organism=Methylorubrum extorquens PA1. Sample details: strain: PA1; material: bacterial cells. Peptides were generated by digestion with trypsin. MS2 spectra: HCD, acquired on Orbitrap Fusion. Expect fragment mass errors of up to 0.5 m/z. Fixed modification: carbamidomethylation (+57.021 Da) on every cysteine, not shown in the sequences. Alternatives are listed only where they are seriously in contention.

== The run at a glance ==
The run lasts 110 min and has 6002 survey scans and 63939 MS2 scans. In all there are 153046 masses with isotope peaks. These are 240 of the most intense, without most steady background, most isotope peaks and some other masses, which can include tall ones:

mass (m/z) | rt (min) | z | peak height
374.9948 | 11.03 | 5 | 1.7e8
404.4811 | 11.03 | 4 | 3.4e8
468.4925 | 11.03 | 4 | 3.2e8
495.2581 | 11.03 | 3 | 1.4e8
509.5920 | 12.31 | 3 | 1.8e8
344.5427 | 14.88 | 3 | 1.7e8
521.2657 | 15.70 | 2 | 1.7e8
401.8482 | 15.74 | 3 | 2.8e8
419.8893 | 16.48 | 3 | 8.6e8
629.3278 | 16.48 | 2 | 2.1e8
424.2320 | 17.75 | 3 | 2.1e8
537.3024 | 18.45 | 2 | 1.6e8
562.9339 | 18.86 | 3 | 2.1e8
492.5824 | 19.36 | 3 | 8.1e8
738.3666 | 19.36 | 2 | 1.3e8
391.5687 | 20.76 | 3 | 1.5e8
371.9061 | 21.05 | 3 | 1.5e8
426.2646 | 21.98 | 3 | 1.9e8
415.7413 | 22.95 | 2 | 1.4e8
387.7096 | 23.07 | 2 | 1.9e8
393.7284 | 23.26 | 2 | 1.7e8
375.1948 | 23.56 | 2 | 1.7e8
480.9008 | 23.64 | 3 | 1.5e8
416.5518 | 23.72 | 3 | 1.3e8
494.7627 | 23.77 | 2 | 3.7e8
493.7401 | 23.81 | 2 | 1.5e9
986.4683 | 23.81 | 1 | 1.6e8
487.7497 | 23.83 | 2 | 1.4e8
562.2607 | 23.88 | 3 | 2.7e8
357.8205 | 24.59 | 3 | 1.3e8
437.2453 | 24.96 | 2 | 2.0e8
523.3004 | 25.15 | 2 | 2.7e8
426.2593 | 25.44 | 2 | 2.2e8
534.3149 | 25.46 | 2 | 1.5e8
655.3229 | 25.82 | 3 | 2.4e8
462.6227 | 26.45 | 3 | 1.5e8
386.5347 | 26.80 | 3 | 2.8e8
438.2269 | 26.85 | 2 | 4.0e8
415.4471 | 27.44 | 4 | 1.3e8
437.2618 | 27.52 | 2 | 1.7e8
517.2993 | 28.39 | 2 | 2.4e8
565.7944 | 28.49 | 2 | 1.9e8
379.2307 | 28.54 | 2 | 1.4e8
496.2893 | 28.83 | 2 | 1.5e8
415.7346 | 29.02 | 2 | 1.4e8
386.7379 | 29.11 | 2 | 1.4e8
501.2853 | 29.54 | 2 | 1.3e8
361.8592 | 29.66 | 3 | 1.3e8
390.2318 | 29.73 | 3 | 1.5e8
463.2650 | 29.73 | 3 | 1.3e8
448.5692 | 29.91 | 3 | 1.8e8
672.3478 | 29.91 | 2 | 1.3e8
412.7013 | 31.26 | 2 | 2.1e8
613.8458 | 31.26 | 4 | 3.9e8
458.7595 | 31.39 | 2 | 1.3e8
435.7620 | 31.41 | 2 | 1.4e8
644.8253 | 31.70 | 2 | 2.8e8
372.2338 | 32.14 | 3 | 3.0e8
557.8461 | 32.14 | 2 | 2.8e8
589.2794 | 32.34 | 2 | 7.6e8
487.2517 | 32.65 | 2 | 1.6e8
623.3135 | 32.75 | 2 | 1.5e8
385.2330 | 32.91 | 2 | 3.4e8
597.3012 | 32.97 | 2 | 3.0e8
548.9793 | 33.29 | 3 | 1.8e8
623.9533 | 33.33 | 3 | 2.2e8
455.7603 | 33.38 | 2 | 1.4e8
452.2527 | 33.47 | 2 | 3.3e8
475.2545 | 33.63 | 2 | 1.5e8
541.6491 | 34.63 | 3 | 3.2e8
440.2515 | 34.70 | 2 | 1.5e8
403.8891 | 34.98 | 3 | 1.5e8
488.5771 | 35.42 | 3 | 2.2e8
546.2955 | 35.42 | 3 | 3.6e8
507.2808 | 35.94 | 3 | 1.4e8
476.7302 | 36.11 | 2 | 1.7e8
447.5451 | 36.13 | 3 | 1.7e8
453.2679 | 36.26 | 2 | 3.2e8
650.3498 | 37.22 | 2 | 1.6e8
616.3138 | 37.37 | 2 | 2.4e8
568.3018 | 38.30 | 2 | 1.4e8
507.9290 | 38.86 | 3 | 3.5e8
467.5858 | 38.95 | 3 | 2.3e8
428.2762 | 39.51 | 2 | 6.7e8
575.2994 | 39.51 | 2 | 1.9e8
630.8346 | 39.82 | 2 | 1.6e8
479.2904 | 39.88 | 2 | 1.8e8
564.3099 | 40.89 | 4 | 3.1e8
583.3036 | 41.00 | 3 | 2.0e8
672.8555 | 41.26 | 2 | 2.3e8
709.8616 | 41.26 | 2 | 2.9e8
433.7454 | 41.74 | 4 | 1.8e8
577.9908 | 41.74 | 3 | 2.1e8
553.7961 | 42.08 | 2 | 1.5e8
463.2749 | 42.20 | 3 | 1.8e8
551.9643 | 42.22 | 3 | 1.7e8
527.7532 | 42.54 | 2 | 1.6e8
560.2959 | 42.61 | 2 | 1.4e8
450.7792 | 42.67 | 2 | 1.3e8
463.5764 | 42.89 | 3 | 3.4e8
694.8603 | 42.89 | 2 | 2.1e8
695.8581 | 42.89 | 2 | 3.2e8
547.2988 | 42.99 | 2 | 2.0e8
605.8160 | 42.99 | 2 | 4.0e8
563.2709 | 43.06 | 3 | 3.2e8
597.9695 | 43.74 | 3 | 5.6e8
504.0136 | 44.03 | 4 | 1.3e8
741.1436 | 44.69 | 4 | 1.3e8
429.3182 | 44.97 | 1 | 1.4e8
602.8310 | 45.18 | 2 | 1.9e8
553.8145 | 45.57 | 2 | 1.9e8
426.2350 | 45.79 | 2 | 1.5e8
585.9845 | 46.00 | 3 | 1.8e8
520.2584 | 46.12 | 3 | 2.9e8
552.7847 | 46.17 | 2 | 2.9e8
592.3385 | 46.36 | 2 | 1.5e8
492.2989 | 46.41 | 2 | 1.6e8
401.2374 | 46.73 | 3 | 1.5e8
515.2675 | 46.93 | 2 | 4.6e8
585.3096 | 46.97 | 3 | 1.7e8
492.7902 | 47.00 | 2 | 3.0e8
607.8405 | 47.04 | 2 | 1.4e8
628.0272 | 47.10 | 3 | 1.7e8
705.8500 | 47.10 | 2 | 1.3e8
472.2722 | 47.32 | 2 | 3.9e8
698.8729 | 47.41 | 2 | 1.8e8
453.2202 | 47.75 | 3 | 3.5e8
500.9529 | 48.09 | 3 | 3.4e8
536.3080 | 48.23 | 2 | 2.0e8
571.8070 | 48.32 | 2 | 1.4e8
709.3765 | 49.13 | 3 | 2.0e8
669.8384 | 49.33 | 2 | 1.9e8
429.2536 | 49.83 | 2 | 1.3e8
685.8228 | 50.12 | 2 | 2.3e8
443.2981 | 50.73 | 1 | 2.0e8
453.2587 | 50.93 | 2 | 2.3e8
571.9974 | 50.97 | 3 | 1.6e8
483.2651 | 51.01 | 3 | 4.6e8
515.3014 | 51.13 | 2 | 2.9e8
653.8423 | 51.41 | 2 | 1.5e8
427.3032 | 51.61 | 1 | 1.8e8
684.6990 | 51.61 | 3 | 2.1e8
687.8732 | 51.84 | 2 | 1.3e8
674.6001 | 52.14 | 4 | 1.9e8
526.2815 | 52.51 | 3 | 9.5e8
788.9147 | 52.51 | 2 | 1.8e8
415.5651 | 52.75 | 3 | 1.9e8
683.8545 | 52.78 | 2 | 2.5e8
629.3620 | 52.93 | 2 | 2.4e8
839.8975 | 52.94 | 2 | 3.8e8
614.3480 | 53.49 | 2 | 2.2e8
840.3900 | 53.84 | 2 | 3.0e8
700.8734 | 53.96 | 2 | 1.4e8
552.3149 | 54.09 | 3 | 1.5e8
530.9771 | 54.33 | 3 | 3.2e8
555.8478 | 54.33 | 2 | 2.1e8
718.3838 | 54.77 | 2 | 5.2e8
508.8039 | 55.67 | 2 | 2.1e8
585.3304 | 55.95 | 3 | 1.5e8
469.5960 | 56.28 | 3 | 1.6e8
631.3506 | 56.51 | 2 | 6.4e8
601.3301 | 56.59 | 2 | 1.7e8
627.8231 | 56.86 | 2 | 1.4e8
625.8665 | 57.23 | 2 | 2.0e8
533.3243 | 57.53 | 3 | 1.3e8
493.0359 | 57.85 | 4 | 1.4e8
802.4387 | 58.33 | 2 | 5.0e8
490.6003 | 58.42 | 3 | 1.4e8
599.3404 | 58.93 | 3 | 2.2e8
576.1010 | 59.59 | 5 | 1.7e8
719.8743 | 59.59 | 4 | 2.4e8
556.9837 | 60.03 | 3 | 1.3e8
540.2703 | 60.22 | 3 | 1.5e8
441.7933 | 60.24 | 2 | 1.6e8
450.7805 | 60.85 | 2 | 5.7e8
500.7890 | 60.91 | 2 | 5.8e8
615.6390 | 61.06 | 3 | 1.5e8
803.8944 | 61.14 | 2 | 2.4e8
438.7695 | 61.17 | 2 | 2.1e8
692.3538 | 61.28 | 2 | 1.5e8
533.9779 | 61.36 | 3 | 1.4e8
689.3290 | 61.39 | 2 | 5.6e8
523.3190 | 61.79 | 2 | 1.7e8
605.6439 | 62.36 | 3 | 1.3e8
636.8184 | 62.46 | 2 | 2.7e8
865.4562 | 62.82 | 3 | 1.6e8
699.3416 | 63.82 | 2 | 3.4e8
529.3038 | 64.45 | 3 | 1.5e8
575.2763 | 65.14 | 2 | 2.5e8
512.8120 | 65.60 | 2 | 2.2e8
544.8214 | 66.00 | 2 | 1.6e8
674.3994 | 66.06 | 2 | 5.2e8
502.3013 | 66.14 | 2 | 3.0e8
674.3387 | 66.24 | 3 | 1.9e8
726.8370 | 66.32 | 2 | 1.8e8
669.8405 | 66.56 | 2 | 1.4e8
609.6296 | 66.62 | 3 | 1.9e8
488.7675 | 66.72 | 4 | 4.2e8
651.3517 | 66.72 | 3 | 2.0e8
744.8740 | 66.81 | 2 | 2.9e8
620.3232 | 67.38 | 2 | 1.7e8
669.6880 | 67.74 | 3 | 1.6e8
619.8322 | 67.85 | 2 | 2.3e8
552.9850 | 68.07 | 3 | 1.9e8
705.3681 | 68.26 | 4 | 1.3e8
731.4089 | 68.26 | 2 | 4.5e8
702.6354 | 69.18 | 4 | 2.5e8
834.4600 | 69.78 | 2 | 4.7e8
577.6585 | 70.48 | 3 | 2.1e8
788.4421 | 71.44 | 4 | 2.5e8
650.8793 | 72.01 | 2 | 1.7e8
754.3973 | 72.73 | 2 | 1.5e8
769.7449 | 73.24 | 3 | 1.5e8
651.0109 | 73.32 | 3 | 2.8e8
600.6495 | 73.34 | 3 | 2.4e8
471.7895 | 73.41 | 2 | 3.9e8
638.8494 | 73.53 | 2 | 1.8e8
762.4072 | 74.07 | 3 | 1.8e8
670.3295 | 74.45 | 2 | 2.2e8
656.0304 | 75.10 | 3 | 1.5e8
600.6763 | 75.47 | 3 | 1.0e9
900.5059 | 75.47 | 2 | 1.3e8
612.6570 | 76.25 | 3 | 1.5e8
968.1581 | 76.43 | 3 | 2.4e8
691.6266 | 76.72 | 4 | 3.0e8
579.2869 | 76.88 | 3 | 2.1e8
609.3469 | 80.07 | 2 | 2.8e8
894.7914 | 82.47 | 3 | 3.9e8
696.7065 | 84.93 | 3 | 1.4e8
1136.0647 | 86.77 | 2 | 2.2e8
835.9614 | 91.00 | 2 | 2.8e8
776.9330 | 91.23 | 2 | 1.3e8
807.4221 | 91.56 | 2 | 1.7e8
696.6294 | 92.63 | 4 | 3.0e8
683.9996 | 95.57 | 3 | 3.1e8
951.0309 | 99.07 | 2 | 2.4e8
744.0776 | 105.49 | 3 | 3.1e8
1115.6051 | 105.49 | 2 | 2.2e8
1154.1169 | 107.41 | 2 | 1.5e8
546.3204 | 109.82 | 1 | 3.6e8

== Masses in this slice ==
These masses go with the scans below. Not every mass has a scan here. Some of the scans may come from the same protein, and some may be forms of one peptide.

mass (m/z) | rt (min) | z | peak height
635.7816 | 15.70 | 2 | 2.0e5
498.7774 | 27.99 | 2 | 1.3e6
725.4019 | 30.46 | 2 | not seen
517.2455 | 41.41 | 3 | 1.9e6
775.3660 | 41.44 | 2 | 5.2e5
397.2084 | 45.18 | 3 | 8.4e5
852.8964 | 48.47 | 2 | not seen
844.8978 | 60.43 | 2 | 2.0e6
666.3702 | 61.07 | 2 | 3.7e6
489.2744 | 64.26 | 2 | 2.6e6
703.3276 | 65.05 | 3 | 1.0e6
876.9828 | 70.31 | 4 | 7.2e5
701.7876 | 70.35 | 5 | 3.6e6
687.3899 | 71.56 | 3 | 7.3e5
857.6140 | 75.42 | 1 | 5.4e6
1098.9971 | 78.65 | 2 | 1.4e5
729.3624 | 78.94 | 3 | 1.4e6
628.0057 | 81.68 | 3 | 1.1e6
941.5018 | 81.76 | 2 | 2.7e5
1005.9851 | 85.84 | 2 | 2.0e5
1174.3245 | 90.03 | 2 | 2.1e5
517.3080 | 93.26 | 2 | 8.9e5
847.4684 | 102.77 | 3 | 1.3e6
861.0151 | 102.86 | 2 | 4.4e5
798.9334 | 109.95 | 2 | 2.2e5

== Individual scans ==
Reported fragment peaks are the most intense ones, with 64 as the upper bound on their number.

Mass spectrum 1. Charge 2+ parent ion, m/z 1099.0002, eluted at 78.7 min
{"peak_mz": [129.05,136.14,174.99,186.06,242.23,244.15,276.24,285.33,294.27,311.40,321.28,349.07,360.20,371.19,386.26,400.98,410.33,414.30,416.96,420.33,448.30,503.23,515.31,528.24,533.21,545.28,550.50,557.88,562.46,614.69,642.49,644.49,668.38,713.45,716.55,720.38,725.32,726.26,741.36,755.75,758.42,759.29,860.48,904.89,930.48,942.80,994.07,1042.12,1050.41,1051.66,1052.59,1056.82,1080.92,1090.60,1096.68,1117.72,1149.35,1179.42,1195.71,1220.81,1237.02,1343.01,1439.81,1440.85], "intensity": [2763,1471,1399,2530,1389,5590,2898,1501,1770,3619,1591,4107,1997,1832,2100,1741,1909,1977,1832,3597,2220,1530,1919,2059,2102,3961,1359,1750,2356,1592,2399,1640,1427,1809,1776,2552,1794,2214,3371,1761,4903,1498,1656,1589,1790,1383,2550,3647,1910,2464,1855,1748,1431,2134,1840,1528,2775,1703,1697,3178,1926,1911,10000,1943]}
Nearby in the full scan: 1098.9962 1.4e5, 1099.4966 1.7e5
Assignment: YGQVNPVPFGSPFDDEGDTR
Estimated confidence: 90%
Fragment ions:
174.99: y1
276.24: y2
321.28: a3
349.07: b3
420.33: a4
448.30: y4 or b4
545.28: b5-NH3
562.46: b5
642.49: b6-NH3
720.38: y13^2
741.36: b7-NH3
758.42: b7
759.29: b7 isotope
1051.66: y9
1052.59: y9 isotope
1195.71: y11
1439.81: y13
1440.85: y13 isotope

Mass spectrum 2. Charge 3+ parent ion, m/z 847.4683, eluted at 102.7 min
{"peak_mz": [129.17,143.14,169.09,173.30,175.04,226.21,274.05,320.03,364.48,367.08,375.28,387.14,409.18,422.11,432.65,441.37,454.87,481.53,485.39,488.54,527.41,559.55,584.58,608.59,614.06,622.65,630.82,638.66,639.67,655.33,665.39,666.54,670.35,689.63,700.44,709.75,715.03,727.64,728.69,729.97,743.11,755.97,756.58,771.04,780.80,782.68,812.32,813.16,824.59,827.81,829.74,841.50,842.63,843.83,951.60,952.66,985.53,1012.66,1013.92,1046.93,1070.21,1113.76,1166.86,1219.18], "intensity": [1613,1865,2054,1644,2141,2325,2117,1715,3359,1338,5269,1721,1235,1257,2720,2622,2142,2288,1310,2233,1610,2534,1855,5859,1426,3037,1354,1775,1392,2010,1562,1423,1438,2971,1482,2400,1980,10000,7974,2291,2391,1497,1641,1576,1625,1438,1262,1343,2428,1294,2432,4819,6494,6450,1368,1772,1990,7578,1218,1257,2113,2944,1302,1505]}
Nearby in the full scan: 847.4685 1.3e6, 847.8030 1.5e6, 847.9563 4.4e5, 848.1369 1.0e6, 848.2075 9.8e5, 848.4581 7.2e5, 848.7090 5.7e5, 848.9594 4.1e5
Assignment: AKGLDGFGPFGPVIATGLDPAALTVR
Estimated confidence: 99%
Fragment ions:
364.48: y7^2
375.28: y3
485.39: b5
488.54: y4
559.55: y5
622.65: b13^2
689.63: b7
727.64: y7
824.59: y8-H2O
842.63: y8
1012.66: y10
1113.76: y11
1166.86: y12-H2O

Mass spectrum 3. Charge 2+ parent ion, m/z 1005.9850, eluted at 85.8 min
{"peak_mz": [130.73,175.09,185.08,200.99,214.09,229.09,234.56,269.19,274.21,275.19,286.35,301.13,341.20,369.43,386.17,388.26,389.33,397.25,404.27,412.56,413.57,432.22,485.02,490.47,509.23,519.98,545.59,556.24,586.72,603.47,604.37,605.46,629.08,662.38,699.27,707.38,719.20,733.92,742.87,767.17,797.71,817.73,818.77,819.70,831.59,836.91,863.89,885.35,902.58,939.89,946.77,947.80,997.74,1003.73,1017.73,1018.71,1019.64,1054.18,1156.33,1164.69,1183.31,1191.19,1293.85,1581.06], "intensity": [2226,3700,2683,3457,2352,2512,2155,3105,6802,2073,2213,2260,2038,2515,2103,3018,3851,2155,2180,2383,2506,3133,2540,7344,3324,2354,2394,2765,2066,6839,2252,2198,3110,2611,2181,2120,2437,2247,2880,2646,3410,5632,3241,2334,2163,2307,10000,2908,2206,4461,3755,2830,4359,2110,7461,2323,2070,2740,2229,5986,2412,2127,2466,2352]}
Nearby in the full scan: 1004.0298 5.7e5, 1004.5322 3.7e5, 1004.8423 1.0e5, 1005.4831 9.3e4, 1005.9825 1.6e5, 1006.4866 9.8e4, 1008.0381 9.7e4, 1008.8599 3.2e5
Assignment: TSNEGTEQFAETLLTDVR
Estimated confidence: 99%
Fragment ions:
175.09: y1
274.21: y2
286.35: b3-NH3
389.33: y3
404.27: a4
432.22: b4
490.47: y4
509.23: y9^2
603.47: y5
604.37: y5 isotope
719.20: b7
817.73: y7
818.77: y7 isotope
946.77: y8
947.80: y8 isotope
1017.73: y9
1018.71: y9 isotope
1164.69: y10

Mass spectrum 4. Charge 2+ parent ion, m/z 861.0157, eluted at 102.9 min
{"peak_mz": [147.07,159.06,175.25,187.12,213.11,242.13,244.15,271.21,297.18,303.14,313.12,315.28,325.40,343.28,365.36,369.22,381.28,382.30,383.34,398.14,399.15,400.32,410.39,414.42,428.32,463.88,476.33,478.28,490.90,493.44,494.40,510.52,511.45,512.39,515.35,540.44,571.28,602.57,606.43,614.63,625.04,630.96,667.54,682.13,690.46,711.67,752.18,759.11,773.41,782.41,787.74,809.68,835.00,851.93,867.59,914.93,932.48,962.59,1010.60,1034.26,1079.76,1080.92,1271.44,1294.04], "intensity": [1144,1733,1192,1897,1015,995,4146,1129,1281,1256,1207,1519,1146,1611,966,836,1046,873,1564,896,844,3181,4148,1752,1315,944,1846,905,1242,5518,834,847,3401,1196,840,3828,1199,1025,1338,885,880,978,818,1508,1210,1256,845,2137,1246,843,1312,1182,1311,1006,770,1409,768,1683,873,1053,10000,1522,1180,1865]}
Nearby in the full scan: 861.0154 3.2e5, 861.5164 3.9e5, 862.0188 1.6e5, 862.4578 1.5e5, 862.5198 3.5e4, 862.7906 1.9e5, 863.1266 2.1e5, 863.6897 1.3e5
Assignment: SVGALTLPEAALLAGLPK
Estimated confidence: 99%
Fragment ions:
147.07: y1
159.06: a2
187.12: b2
244.15: y2 or b3
297.18: b4-H2O
315.28: b4
400.32: a5
410.39: b5-H2O
414.42: y4
428.32: b5
511.45: b6-H2O
512.39: b6-H2O isotope
540.44: y11^2
711.67: y7
782.41: y8
851.93: p-H2O^2
1010.60: b11
1079.76: y11
1080.92: y11 isotope
1294.04: y13

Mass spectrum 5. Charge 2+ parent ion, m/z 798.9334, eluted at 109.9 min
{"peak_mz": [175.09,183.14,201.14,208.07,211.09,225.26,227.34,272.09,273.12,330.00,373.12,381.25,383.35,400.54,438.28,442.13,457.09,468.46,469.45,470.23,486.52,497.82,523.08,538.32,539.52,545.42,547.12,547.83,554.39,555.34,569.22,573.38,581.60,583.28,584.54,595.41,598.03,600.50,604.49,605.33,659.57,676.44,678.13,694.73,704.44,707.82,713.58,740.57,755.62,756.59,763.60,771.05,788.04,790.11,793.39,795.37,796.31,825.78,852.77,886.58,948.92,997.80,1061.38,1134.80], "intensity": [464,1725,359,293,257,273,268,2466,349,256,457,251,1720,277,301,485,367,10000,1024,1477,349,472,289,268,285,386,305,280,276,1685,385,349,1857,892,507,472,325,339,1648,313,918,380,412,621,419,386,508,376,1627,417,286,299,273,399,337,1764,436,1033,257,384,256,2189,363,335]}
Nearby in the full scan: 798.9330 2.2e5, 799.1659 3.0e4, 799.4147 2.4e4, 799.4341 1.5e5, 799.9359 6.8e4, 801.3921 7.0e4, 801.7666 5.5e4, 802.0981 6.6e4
Assignment: QNFPIGDMLIPVPR
Estimated confidence: 99%
Fragment ions:
225.26: b2-H2O
272.09: y2
468.46: y4
470.23: b4-NH3
581.60: y5
583.28: b5-NH3
600.50: b5
604.49: y11^2
694.73: y6
755.62: b7-NH3
756.59: b7-NH3 isotope
825.78: y7
886.58: b8-NH3
997.80: y9

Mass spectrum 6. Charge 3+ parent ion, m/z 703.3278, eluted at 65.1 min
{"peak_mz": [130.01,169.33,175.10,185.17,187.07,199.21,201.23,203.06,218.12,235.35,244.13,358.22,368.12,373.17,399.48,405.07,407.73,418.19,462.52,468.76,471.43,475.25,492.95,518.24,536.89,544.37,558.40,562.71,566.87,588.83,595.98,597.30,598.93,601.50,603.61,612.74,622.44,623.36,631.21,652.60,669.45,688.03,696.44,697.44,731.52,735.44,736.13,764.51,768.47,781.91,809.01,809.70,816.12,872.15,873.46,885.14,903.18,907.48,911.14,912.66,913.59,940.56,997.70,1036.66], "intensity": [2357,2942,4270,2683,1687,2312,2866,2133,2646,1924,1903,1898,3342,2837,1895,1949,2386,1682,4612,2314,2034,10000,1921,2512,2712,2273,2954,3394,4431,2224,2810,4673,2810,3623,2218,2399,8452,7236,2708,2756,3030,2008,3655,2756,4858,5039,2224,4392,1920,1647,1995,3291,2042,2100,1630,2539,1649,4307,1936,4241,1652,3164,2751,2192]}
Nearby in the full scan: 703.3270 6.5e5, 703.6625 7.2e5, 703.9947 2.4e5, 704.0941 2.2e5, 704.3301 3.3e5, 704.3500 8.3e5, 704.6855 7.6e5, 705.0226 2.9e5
Assignment: LDGERIEVCEGDLFGENR
Estimated confidence: 99%
Fragment ions:
175.10: y1
201.23: a2
418.19: y3
475.25: y4
536.89: b9^2
598.93: y10^2
601.50: b10^2
622.44: y5
735.44: y6
907.48: y8
940.56: y16^2
1036.66: y9

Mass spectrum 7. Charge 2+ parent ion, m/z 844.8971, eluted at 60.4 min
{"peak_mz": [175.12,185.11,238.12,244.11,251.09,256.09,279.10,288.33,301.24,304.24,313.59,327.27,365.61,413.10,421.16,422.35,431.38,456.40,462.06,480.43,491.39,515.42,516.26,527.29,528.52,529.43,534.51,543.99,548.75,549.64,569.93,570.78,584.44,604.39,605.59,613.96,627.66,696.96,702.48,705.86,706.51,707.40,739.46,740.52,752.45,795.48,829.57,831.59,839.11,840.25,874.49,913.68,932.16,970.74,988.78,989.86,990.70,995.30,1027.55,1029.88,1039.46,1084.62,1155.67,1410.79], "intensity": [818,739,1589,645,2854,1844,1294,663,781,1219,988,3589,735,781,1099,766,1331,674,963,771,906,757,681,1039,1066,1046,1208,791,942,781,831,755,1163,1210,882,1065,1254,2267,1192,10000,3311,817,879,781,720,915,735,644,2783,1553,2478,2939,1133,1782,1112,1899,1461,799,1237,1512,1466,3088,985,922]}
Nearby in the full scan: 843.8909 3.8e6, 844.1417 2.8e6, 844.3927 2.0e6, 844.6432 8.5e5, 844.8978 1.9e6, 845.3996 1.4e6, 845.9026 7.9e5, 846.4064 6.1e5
Assignment: FMPSAAGGGPPDMNAIR
Estimated confidence: 99%
Fragment ions:
175.12: y1
251.09: a2
279.10: b2
288.33: y2
456.40: y4-NH3
534.51: b5
604.39: y5
613.96: y13^2
702.48: y6-NH3
705.86: y15^2
913.68: y8
970.74: y9 or b11
1027.55: y10
1084.62: y11
1155.67: y12
1410.79: y15

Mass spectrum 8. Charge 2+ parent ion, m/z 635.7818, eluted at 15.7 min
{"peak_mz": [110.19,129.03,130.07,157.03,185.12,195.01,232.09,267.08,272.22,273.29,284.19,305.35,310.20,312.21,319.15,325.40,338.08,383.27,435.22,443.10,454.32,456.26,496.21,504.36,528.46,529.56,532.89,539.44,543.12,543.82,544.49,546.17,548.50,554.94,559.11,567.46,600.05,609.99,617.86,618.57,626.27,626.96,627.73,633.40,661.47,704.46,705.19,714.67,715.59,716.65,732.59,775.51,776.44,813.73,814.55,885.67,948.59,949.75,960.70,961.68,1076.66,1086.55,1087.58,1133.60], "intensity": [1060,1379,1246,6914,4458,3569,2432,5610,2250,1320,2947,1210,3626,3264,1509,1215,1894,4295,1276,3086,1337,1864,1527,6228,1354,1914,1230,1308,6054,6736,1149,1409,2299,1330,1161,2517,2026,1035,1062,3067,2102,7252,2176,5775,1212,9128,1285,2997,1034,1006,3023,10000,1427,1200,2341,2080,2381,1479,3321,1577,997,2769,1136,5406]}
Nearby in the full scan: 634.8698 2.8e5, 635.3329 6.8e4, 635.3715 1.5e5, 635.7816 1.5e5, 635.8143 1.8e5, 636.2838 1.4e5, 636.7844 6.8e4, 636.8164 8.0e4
Assignment: HGQTDWNAEGR
Estimated confidence: 99%
Fragment ions:
195.01: b2
232.09: y2
305.35: b3-H2O
539.44: b5
546.17: y5
567.46: y10^2
626.96: p-H2O^2
732.59: y6
948.59: y8
949.75: y8 isotope
1076.66: y9
1133.60: y10

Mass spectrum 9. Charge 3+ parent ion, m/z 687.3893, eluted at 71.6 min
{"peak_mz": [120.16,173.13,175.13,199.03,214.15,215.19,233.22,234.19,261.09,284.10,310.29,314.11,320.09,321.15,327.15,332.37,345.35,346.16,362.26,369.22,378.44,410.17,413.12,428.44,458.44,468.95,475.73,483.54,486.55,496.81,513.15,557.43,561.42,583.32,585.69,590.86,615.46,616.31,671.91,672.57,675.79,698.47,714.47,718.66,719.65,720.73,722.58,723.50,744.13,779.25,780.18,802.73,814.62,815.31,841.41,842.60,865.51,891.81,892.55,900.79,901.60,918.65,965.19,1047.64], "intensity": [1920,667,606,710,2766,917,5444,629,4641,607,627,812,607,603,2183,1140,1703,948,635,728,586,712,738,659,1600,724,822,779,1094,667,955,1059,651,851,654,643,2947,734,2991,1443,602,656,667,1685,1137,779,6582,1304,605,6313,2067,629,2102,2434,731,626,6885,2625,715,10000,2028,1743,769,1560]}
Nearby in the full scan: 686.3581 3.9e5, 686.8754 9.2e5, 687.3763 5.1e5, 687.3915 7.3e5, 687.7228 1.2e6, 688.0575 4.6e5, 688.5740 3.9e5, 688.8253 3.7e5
Assignment: LFATALTLSQVTTRPDAVR
Estimated confidence: 99%
Fragment ions:
120.16: imm(F)
175.13: y1
233.22: a2
261.09: b2
332.37: b3
345.35: y3
458.44: y8^2
557.43: y5
671.91: y12^2
718.66: b7
722.58: y13^2
779.25: y14^2
814.62: y7
891.81: y17-H2O^2
900.79: y17^2
918.65: b9
965.19: y18-H2O^2

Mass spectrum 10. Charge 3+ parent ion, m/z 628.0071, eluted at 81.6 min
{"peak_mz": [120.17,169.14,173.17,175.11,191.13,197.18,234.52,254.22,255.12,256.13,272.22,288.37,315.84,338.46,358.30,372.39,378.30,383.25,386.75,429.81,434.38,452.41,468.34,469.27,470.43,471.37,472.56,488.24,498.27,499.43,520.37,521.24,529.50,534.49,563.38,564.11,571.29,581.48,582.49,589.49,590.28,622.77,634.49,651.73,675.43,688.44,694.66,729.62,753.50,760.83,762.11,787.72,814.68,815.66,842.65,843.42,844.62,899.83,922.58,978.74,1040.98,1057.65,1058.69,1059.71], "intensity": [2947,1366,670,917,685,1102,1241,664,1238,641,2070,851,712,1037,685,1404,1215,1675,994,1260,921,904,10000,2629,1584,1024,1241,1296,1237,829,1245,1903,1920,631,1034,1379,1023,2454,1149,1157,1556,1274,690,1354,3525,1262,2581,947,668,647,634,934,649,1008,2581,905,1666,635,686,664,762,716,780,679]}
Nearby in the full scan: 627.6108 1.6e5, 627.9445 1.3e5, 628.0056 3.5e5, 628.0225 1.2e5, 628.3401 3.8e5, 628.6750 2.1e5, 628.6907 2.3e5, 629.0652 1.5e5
Compared with scan 5, the neutral mass is about 285.15 Da heavier. Recurring here: scan 5's y2, y4, y5 and y6.
Assignment: ERQNFPIGDMLIPVPR
Estimated confidence: 99%
Fragment ions:
120.17: imm(F)
175.11: y1
254.22: y2-H2O
272.22: y2
338.46: b5^2
386.75: b6^2
468.34: y4
469.27: y4 isotope
520.37: b9-H2O^2
529.50: b9^2
581.48: y5
582.49: y5 isotope
651.73: b11^2
675.43: b5
694.66: y6
922.58: y8-H2O
1057.65: b9

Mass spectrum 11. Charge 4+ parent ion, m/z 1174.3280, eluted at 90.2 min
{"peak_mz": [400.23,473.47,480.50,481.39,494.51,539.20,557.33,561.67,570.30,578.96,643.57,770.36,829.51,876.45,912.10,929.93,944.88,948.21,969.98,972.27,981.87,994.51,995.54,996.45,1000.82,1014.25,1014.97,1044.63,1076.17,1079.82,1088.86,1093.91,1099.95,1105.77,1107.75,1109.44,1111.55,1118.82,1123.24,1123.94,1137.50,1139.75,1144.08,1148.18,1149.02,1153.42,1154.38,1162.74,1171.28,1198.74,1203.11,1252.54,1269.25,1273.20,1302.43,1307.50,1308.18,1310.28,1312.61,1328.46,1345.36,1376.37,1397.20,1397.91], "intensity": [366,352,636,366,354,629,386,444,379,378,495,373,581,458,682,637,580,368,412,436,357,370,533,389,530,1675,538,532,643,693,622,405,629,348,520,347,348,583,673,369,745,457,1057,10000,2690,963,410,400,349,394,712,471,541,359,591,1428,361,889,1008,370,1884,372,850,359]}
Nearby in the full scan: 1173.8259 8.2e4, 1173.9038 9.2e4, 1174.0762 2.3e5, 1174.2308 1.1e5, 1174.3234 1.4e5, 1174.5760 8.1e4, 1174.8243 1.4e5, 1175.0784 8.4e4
Assignment: none found

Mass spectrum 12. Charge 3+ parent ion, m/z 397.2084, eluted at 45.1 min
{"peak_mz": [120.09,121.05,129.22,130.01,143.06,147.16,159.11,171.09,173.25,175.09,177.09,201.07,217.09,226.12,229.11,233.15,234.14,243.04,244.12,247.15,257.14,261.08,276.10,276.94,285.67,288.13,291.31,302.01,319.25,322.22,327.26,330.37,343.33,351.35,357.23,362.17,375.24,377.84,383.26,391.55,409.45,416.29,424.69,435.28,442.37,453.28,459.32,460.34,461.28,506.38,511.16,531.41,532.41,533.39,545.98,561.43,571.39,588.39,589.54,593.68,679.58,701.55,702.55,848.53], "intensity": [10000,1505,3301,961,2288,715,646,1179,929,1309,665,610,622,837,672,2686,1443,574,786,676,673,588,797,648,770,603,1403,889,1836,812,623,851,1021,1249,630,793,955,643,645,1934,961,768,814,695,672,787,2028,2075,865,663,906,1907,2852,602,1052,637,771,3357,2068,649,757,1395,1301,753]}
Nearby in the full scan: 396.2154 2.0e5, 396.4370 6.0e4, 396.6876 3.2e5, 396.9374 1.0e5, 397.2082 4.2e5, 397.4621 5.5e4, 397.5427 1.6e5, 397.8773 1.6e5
Assignment: VAGGGFIEHFR
Estimated confidence: 99%
Fragment ions:
120.09: imm(F)
143.06: a2 or b4^2
171.09: b2
175.09: y1
302.01: b7^2
322.22: y2
351.35: y5^2
391.55: p-H2O^3
424.69: y6^2
442.37: y3-NH3
453.28: y7^2
459.32: y3
545.98: y10^2
571.39: y4-NH3
588.39: y4
701.55: y5
848.53: y6

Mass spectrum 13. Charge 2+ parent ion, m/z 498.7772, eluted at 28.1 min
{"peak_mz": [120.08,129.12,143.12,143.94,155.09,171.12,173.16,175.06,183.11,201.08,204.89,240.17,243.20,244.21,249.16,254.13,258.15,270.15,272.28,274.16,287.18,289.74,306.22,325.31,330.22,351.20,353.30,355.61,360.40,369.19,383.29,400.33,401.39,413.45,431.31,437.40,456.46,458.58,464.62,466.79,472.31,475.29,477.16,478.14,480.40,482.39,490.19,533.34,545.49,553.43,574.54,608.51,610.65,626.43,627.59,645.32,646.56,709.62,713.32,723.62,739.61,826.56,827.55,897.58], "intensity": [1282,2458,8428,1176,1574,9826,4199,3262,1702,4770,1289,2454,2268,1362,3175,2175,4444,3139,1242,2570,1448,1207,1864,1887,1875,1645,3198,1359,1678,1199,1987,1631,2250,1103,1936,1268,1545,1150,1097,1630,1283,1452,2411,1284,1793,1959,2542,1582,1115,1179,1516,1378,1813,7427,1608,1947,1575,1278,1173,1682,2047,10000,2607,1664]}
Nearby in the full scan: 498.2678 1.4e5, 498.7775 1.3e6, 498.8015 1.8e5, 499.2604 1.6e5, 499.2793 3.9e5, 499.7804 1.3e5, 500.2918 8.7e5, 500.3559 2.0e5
Assignment: VASLEPGPAR
Estimated confidence: 99%
Fragment ions:
143.12: a2
171.12: b2
175.06: y1
240.17: b3-H2O
249.16: y5^2
258.15: b3
325.31: y3-H2O
353.30: b4-H2O
383.29: y4-NH3
400.33: y4
482.39: b5-H2O
626.43: y6
627.59: y6 isotope
739.61: y7
826.56: y8
827.55: y8 isotope
897.58: y9

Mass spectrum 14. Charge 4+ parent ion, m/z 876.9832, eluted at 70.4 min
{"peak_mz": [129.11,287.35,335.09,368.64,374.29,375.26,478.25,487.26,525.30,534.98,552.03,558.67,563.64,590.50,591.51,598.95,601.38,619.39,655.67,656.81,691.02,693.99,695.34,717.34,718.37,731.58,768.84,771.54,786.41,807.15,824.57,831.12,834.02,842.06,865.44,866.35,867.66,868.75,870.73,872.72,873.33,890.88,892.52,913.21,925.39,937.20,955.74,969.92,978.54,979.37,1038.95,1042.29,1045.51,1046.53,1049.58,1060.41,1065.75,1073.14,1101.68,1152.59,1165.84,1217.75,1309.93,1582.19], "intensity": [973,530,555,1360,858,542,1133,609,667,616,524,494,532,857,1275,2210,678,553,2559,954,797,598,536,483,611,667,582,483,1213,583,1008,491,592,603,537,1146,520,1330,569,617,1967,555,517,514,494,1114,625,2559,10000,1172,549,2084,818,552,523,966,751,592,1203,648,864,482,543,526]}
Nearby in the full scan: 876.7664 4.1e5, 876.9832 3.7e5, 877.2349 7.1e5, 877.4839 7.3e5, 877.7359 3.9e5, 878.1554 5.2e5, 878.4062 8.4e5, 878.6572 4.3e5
Assignment: QGLSRPEAPLFLIKPANTFRPSGASVAVPEAAGR
Estimated confidence: 90%
Fragment ions:
374.29: y4
598.95: b11^2
655.67: b12^2
786.41: y16^2
824.57: b15^2
872.72: p-H2O^4
1042.29: y21^2
1049.58: b10
1101.68: y32-H2O^3 or y32-NH3^3

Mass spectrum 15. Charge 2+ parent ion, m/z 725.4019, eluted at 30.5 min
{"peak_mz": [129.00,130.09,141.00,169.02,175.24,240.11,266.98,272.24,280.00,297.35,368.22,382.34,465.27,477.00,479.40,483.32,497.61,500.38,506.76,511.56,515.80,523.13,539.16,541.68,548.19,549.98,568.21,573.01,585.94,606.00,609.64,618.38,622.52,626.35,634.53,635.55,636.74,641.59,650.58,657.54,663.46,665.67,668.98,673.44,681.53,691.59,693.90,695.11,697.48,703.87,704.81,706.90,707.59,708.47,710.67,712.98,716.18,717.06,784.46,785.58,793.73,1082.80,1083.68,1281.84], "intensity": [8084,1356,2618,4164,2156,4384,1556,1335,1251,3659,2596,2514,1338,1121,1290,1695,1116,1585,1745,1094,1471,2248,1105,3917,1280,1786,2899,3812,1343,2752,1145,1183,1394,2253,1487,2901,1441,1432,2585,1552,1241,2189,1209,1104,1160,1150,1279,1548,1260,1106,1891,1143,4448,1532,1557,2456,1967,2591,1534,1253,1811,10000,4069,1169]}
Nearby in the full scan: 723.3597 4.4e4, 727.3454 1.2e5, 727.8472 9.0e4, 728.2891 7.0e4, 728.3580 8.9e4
Assignment: APAKPTVQPAWQR
Estimated confidence: 99%
Fragment ions:
169.02: b2
175.24: y1
240.11: b3
368.22: b4
465.27: b5
541.68: y9^2
606.00: y10^2
641.59: y11^2
657.54: y5
665.67: b7
793.73: b8
1082.80: y9
1083.68: y9 isotope
1281.84: y11

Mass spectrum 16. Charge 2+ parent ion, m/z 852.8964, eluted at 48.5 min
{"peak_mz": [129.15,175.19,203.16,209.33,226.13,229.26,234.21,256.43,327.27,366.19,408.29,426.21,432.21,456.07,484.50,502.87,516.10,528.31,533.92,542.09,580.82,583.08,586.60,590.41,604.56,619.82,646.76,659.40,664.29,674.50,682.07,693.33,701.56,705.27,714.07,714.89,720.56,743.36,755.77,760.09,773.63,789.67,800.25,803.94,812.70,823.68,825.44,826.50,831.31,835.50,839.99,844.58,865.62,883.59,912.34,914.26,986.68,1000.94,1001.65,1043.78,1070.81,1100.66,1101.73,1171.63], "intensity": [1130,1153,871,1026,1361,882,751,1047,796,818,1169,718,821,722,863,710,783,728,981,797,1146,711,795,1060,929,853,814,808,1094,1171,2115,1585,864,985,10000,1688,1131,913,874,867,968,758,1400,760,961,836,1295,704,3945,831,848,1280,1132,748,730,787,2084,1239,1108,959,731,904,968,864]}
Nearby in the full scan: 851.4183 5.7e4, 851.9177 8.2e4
Against scan 7, this peptide measures about 16.00 Da heavier. The peaks in common include that scan's y1. Moved by the same mass, divided by the ion's charge: that scan's y10 to 1043.78, y11 to 1100.66, y12 to 1171.63, y15^2 to 714.07.
Assignment: FMPSAAGGGPPDM(+15.99)NAIR
Estimated confidence: 90%
Fragment ions:
175.19: y1
516.10: b5-H2O
586.60: y12^2
714.07: y15^2
912.34: y8-NH3
986.68: y9
1043.78: y10
1100.66: y11
1171.63: y12

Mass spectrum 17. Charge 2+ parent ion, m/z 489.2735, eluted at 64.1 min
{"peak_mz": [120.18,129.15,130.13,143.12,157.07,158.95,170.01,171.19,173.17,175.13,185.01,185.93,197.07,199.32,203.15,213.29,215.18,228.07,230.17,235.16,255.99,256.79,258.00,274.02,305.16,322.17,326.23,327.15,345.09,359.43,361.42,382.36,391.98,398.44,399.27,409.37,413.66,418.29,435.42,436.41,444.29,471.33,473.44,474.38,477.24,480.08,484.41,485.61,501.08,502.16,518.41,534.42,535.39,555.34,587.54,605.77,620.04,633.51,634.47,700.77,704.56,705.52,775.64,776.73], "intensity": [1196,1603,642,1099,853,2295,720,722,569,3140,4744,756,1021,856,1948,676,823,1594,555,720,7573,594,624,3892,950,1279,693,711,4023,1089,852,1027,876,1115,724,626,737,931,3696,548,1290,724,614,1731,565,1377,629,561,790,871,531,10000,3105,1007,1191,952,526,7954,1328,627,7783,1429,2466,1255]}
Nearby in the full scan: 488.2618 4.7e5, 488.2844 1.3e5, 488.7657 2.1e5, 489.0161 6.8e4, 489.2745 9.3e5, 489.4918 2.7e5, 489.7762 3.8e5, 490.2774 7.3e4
Assignment: GTLGRGIM(+15.99)R with an M+1 precursor
Estimated confidence: 50%
Alternatives: something else, 50%
Fragment ions:
157.07: y1-H2O
158.95: b2
175.13: y1
305.16: y2-NH3
322.17: y2
418.29: y3-NH3
435.42: y3
436.41: y3 isotope
480.08: p-H2O^2

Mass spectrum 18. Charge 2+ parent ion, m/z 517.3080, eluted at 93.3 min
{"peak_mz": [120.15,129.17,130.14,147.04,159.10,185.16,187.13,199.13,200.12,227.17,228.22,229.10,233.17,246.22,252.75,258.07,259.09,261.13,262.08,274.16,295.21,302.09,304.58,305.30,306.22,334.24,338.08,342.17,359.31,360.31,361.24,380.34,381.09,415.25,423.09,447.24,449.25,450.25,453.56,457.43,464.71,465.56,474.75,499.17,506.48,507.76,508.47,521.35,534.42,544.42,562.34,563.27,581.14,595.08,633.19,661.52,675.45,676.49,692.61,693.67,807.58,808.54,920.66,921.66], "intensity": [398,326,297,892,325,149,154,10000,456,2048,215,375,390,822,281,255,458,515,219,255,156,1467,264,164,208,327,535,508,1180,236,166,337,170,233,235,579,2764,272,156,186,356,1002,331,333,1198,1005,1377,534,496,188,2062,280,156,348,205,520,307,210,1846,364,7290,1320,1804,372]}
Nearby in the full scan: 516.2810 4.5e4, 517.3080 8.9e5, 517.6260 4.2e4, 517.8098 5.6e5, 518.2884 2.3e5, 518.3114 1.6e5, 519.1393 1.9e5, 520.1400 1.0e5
Assignment: LLDWFLVK
Estimated confidence: 99%
Fragment ions:
120.15: imm(F)
129.17: y1-H2O
147.04: y1
159.10: imm(W)
199.13: a2
227.17: b2
229.10: y2-NH3
246.22: y2
359.31: y3
360.31: y3 isotope
506.48: y4
508.47: p-H2O^2
692.61: y5
693.67: y5 isotope
807.58: y6
808.54: y6 isotope
920.66: y7
921.66: y7 isotope

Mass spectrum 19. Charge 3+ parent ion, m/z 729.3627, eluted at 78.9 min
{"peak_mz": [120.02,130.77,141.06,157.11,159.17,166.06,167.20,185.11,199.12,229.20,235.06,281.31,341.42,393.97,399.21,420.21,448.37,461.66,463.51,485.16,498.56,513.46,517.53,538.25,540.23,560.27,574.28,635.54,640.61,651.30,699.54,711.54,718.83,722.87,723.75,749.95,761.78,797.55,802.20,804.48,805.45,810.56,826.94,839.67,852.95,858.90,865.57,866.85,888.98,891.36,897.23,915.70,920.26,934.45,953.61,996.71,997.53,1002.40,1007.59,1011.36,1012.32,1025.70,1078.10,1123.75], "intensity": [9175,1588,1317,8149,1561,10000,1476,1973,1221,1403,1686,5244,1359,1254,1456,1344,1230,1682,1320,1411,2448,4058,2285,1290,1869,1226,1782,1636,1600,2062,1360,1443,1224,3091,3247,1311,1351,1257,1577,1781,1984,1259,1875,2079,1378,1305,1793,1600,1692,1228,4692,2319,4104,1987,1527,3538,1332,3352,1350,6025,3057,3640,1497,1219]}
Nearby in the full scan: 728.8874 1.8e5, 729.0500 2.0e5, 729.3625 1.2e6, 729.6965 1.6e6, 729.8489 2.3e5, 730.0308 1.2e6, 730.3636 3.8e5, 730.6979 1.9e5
Assignment: ALLADRAPGMPAAAHYADLDF
Estimated confidence: 99%
Fragment ions:
120.02: imm(F)
157.11: a2
166.06: y1
185.11: b2
281.31: y2
560.27: b17^3
640.61: b6
711.54: b7
722.87: b15^2
723.75: p-H2O^3
839.67: b17^2
865.57: b9
897.23: b18^2
953.61: b19^2
996.71: b10
997.53: b10 isotope
1011.36: b20^2

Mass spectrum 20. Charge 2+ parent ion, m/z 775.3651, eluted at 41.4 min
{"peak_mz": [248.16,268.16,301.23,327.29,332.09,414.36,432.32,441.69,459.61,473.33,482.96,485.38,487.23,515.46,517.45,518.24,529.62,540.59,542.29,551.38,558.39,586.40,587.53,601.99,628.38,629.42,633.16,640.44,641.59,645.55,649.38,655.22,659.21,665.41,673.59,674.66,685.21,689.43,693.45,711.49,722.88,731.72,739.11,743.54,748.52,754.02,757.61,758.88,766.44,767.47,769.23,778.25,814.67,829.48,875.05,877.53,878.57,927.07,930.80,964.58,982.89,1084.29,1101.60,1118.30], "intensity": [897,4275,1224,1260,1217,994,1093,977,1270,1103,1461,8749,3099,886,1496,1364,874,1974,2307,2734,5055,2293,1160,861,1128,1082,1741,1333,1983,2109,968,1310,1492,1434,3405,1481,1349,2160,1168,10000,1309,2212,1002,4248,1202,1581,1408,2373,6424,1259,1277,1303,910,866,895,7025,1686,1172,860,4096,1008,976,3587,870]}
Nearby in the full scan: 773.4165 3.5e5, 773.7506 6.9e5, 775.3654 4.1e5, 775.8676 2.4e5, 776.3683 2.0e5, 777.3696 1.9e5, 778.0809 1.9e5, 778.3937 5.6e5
Assignment: ATLYHSPFCPNSR
Estimated confidence: 99%
Fragment ions:
473.33: y4
482.96: y8^2
551.38: y9^2
558.39: a5
586.40: b5
587.53: b5 isotope
673.59: b6
674.66: b6 isotope
689.43: y11^2
766.44: p-H2O^2
877.53: y7
878.57: y7 isotope
964.58: y8
1101.60: y9

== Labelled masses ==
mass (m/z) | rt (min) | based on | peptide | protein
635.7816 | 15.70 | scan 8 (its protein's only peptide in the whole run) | HGQTDWNAEGR | Histidine phosphatase family protein (A0A1P8QNW5) (rests on one peptide)
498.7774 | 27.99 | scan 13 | VASLEPGPAR | Transglycosylase domain-containing protein (A0AAX3WIC6)
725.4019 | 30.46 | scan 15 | APAKPTVQPAWQR | Transglycosylase domain-containing protein (A0AAX3WIC6)
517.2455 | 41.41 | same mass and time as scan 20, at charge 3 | ATLYHSPFCPNSR | Glutathione S-transferase family protein (A0AAX3WQE4)
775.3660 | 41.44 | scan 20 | ATLYHSPFCPNSR | Glutathione S-transferase family protein (A0AAX3WQE4)
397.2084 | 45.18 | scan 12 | VAGGGFIEHFR | Transglycosylase domain-containing protein (A0AAX3WIC6)
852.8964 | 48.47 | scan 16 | FMPSAAGGGPPDM(+15.99)NAIR | Glutathione S-transferase family protein (A0AAX3WQE4)
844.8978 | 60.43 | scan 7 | FMPSAAGGGPPDMNAIR | Glutathione S-transferase family protein (A0AAX3WQE4)
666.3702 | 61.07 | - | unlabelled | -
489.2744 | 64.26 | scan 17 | GTLGRGIM(+15.99)R with an M+1 precursor (uncertain) | -
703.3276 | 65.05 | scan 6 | LDGERIEVCEGDLFGENR | 2-hydroxyhepta-2,4-diene-1,7-dioate isomerase (A0A1S1P0H1)
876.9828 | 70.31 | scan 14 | QGLSRPEAPLFLIKPANTFRPSGASVAVPEAAGR | a variant or close relative of 2-hydroxyhepta-2,4-diene-1,7-dioate isomerase (A0A1S1P0H1)
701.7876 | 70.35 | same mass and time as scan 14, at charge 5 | QGLSRPEAPLFLIKPANTFRPSGASVAVPEAAGR | a variant or close relative of 2-hydroxyhepta-2,4-diene-1,7-dioate isomerase (A0A1S1P0H1)
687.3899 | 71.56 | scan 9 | LFATALTLSQVTTRPDAVR | Transglycosylase domain-containing protein (A0AAX3WIC6)
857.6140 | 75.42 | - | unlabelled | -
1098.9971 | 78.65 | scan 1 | YGQVNPVPFGSPFDDEGDTR | Transglycosylase domain-containing protein (A0AAX3WIC6)
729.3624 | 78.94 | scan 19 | ALLADRAPGMPAAAHYADLDF | Glutathione S-transferase family protein (A0AAX3WQE4)
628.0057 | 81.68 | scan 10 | ERQNFPIGDMLIPVPR | 2-hydroxyhepta-2,4-diene-1,7-dioate isomerase (A0A1S1P0H1)
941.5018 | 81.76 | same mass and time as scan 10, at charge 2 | ERQNFPIGDMLIPVPR | 2-hydroxyhepta-2,4-diene-1,7-dioate isomerase (A0A1S1P0H1)
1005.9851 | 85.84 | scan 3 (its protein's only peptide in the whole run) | TSNEGTEQFAETLLTDVR | cpaB (rests on one peptide)
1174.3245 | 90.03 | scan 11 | unlabelled | -
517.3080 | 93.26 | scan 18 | LLDWFLVK | Glutathione S-transferase family protein (A0AAX3WQE4)
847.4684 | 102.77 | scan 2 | AKGLDGFGPFGPVIATGLDPAALTVR | 2-hydroxyhepta-2,4-diene-1,7-dioate isomerase (A0A1S1P0H1)
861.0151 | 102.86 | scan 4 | SVGALTLPEAALLAGLPK | Transglycosylase domain-containing protein (A0AAX3WIC6)
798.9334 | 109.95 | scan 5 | QNFPIGDMLIPVPR | 2-hydroxyhepta-2,4-diene-1,7-dioate isomerase (A0A1S1P0H1)

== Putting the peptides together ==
- Scans 1, 4, 9, 12, 13 and 15: 6 peptides of Transglycosylase domain-containing protein (KEC54_07045, A0AAX3WIC6, Methylorubrum extorquens). These scans cover residues 8-26, 281-298, 464-476, 512-521, 875-885 and 980-999 of its 1017 residues.
- Scans 2, 5, 6, 10 and 14: 5 peptides of 2-hydroxyhepta-2,4-diene-1,7-dioate isomerase (BK022_12075, A0A1S1P0H1, Methylorubrum extorquens) or of its close relatives.
- Scans 7, 16, 18, 19 and 20: 4 peptides of Glutathione S-transferase family protein (KEC54_13395, A0AAX3WQE4, Methylorubrum extorquens). These scans cover residues 2-14, 98-105, 123-139 and 210-230 of its 230 residues.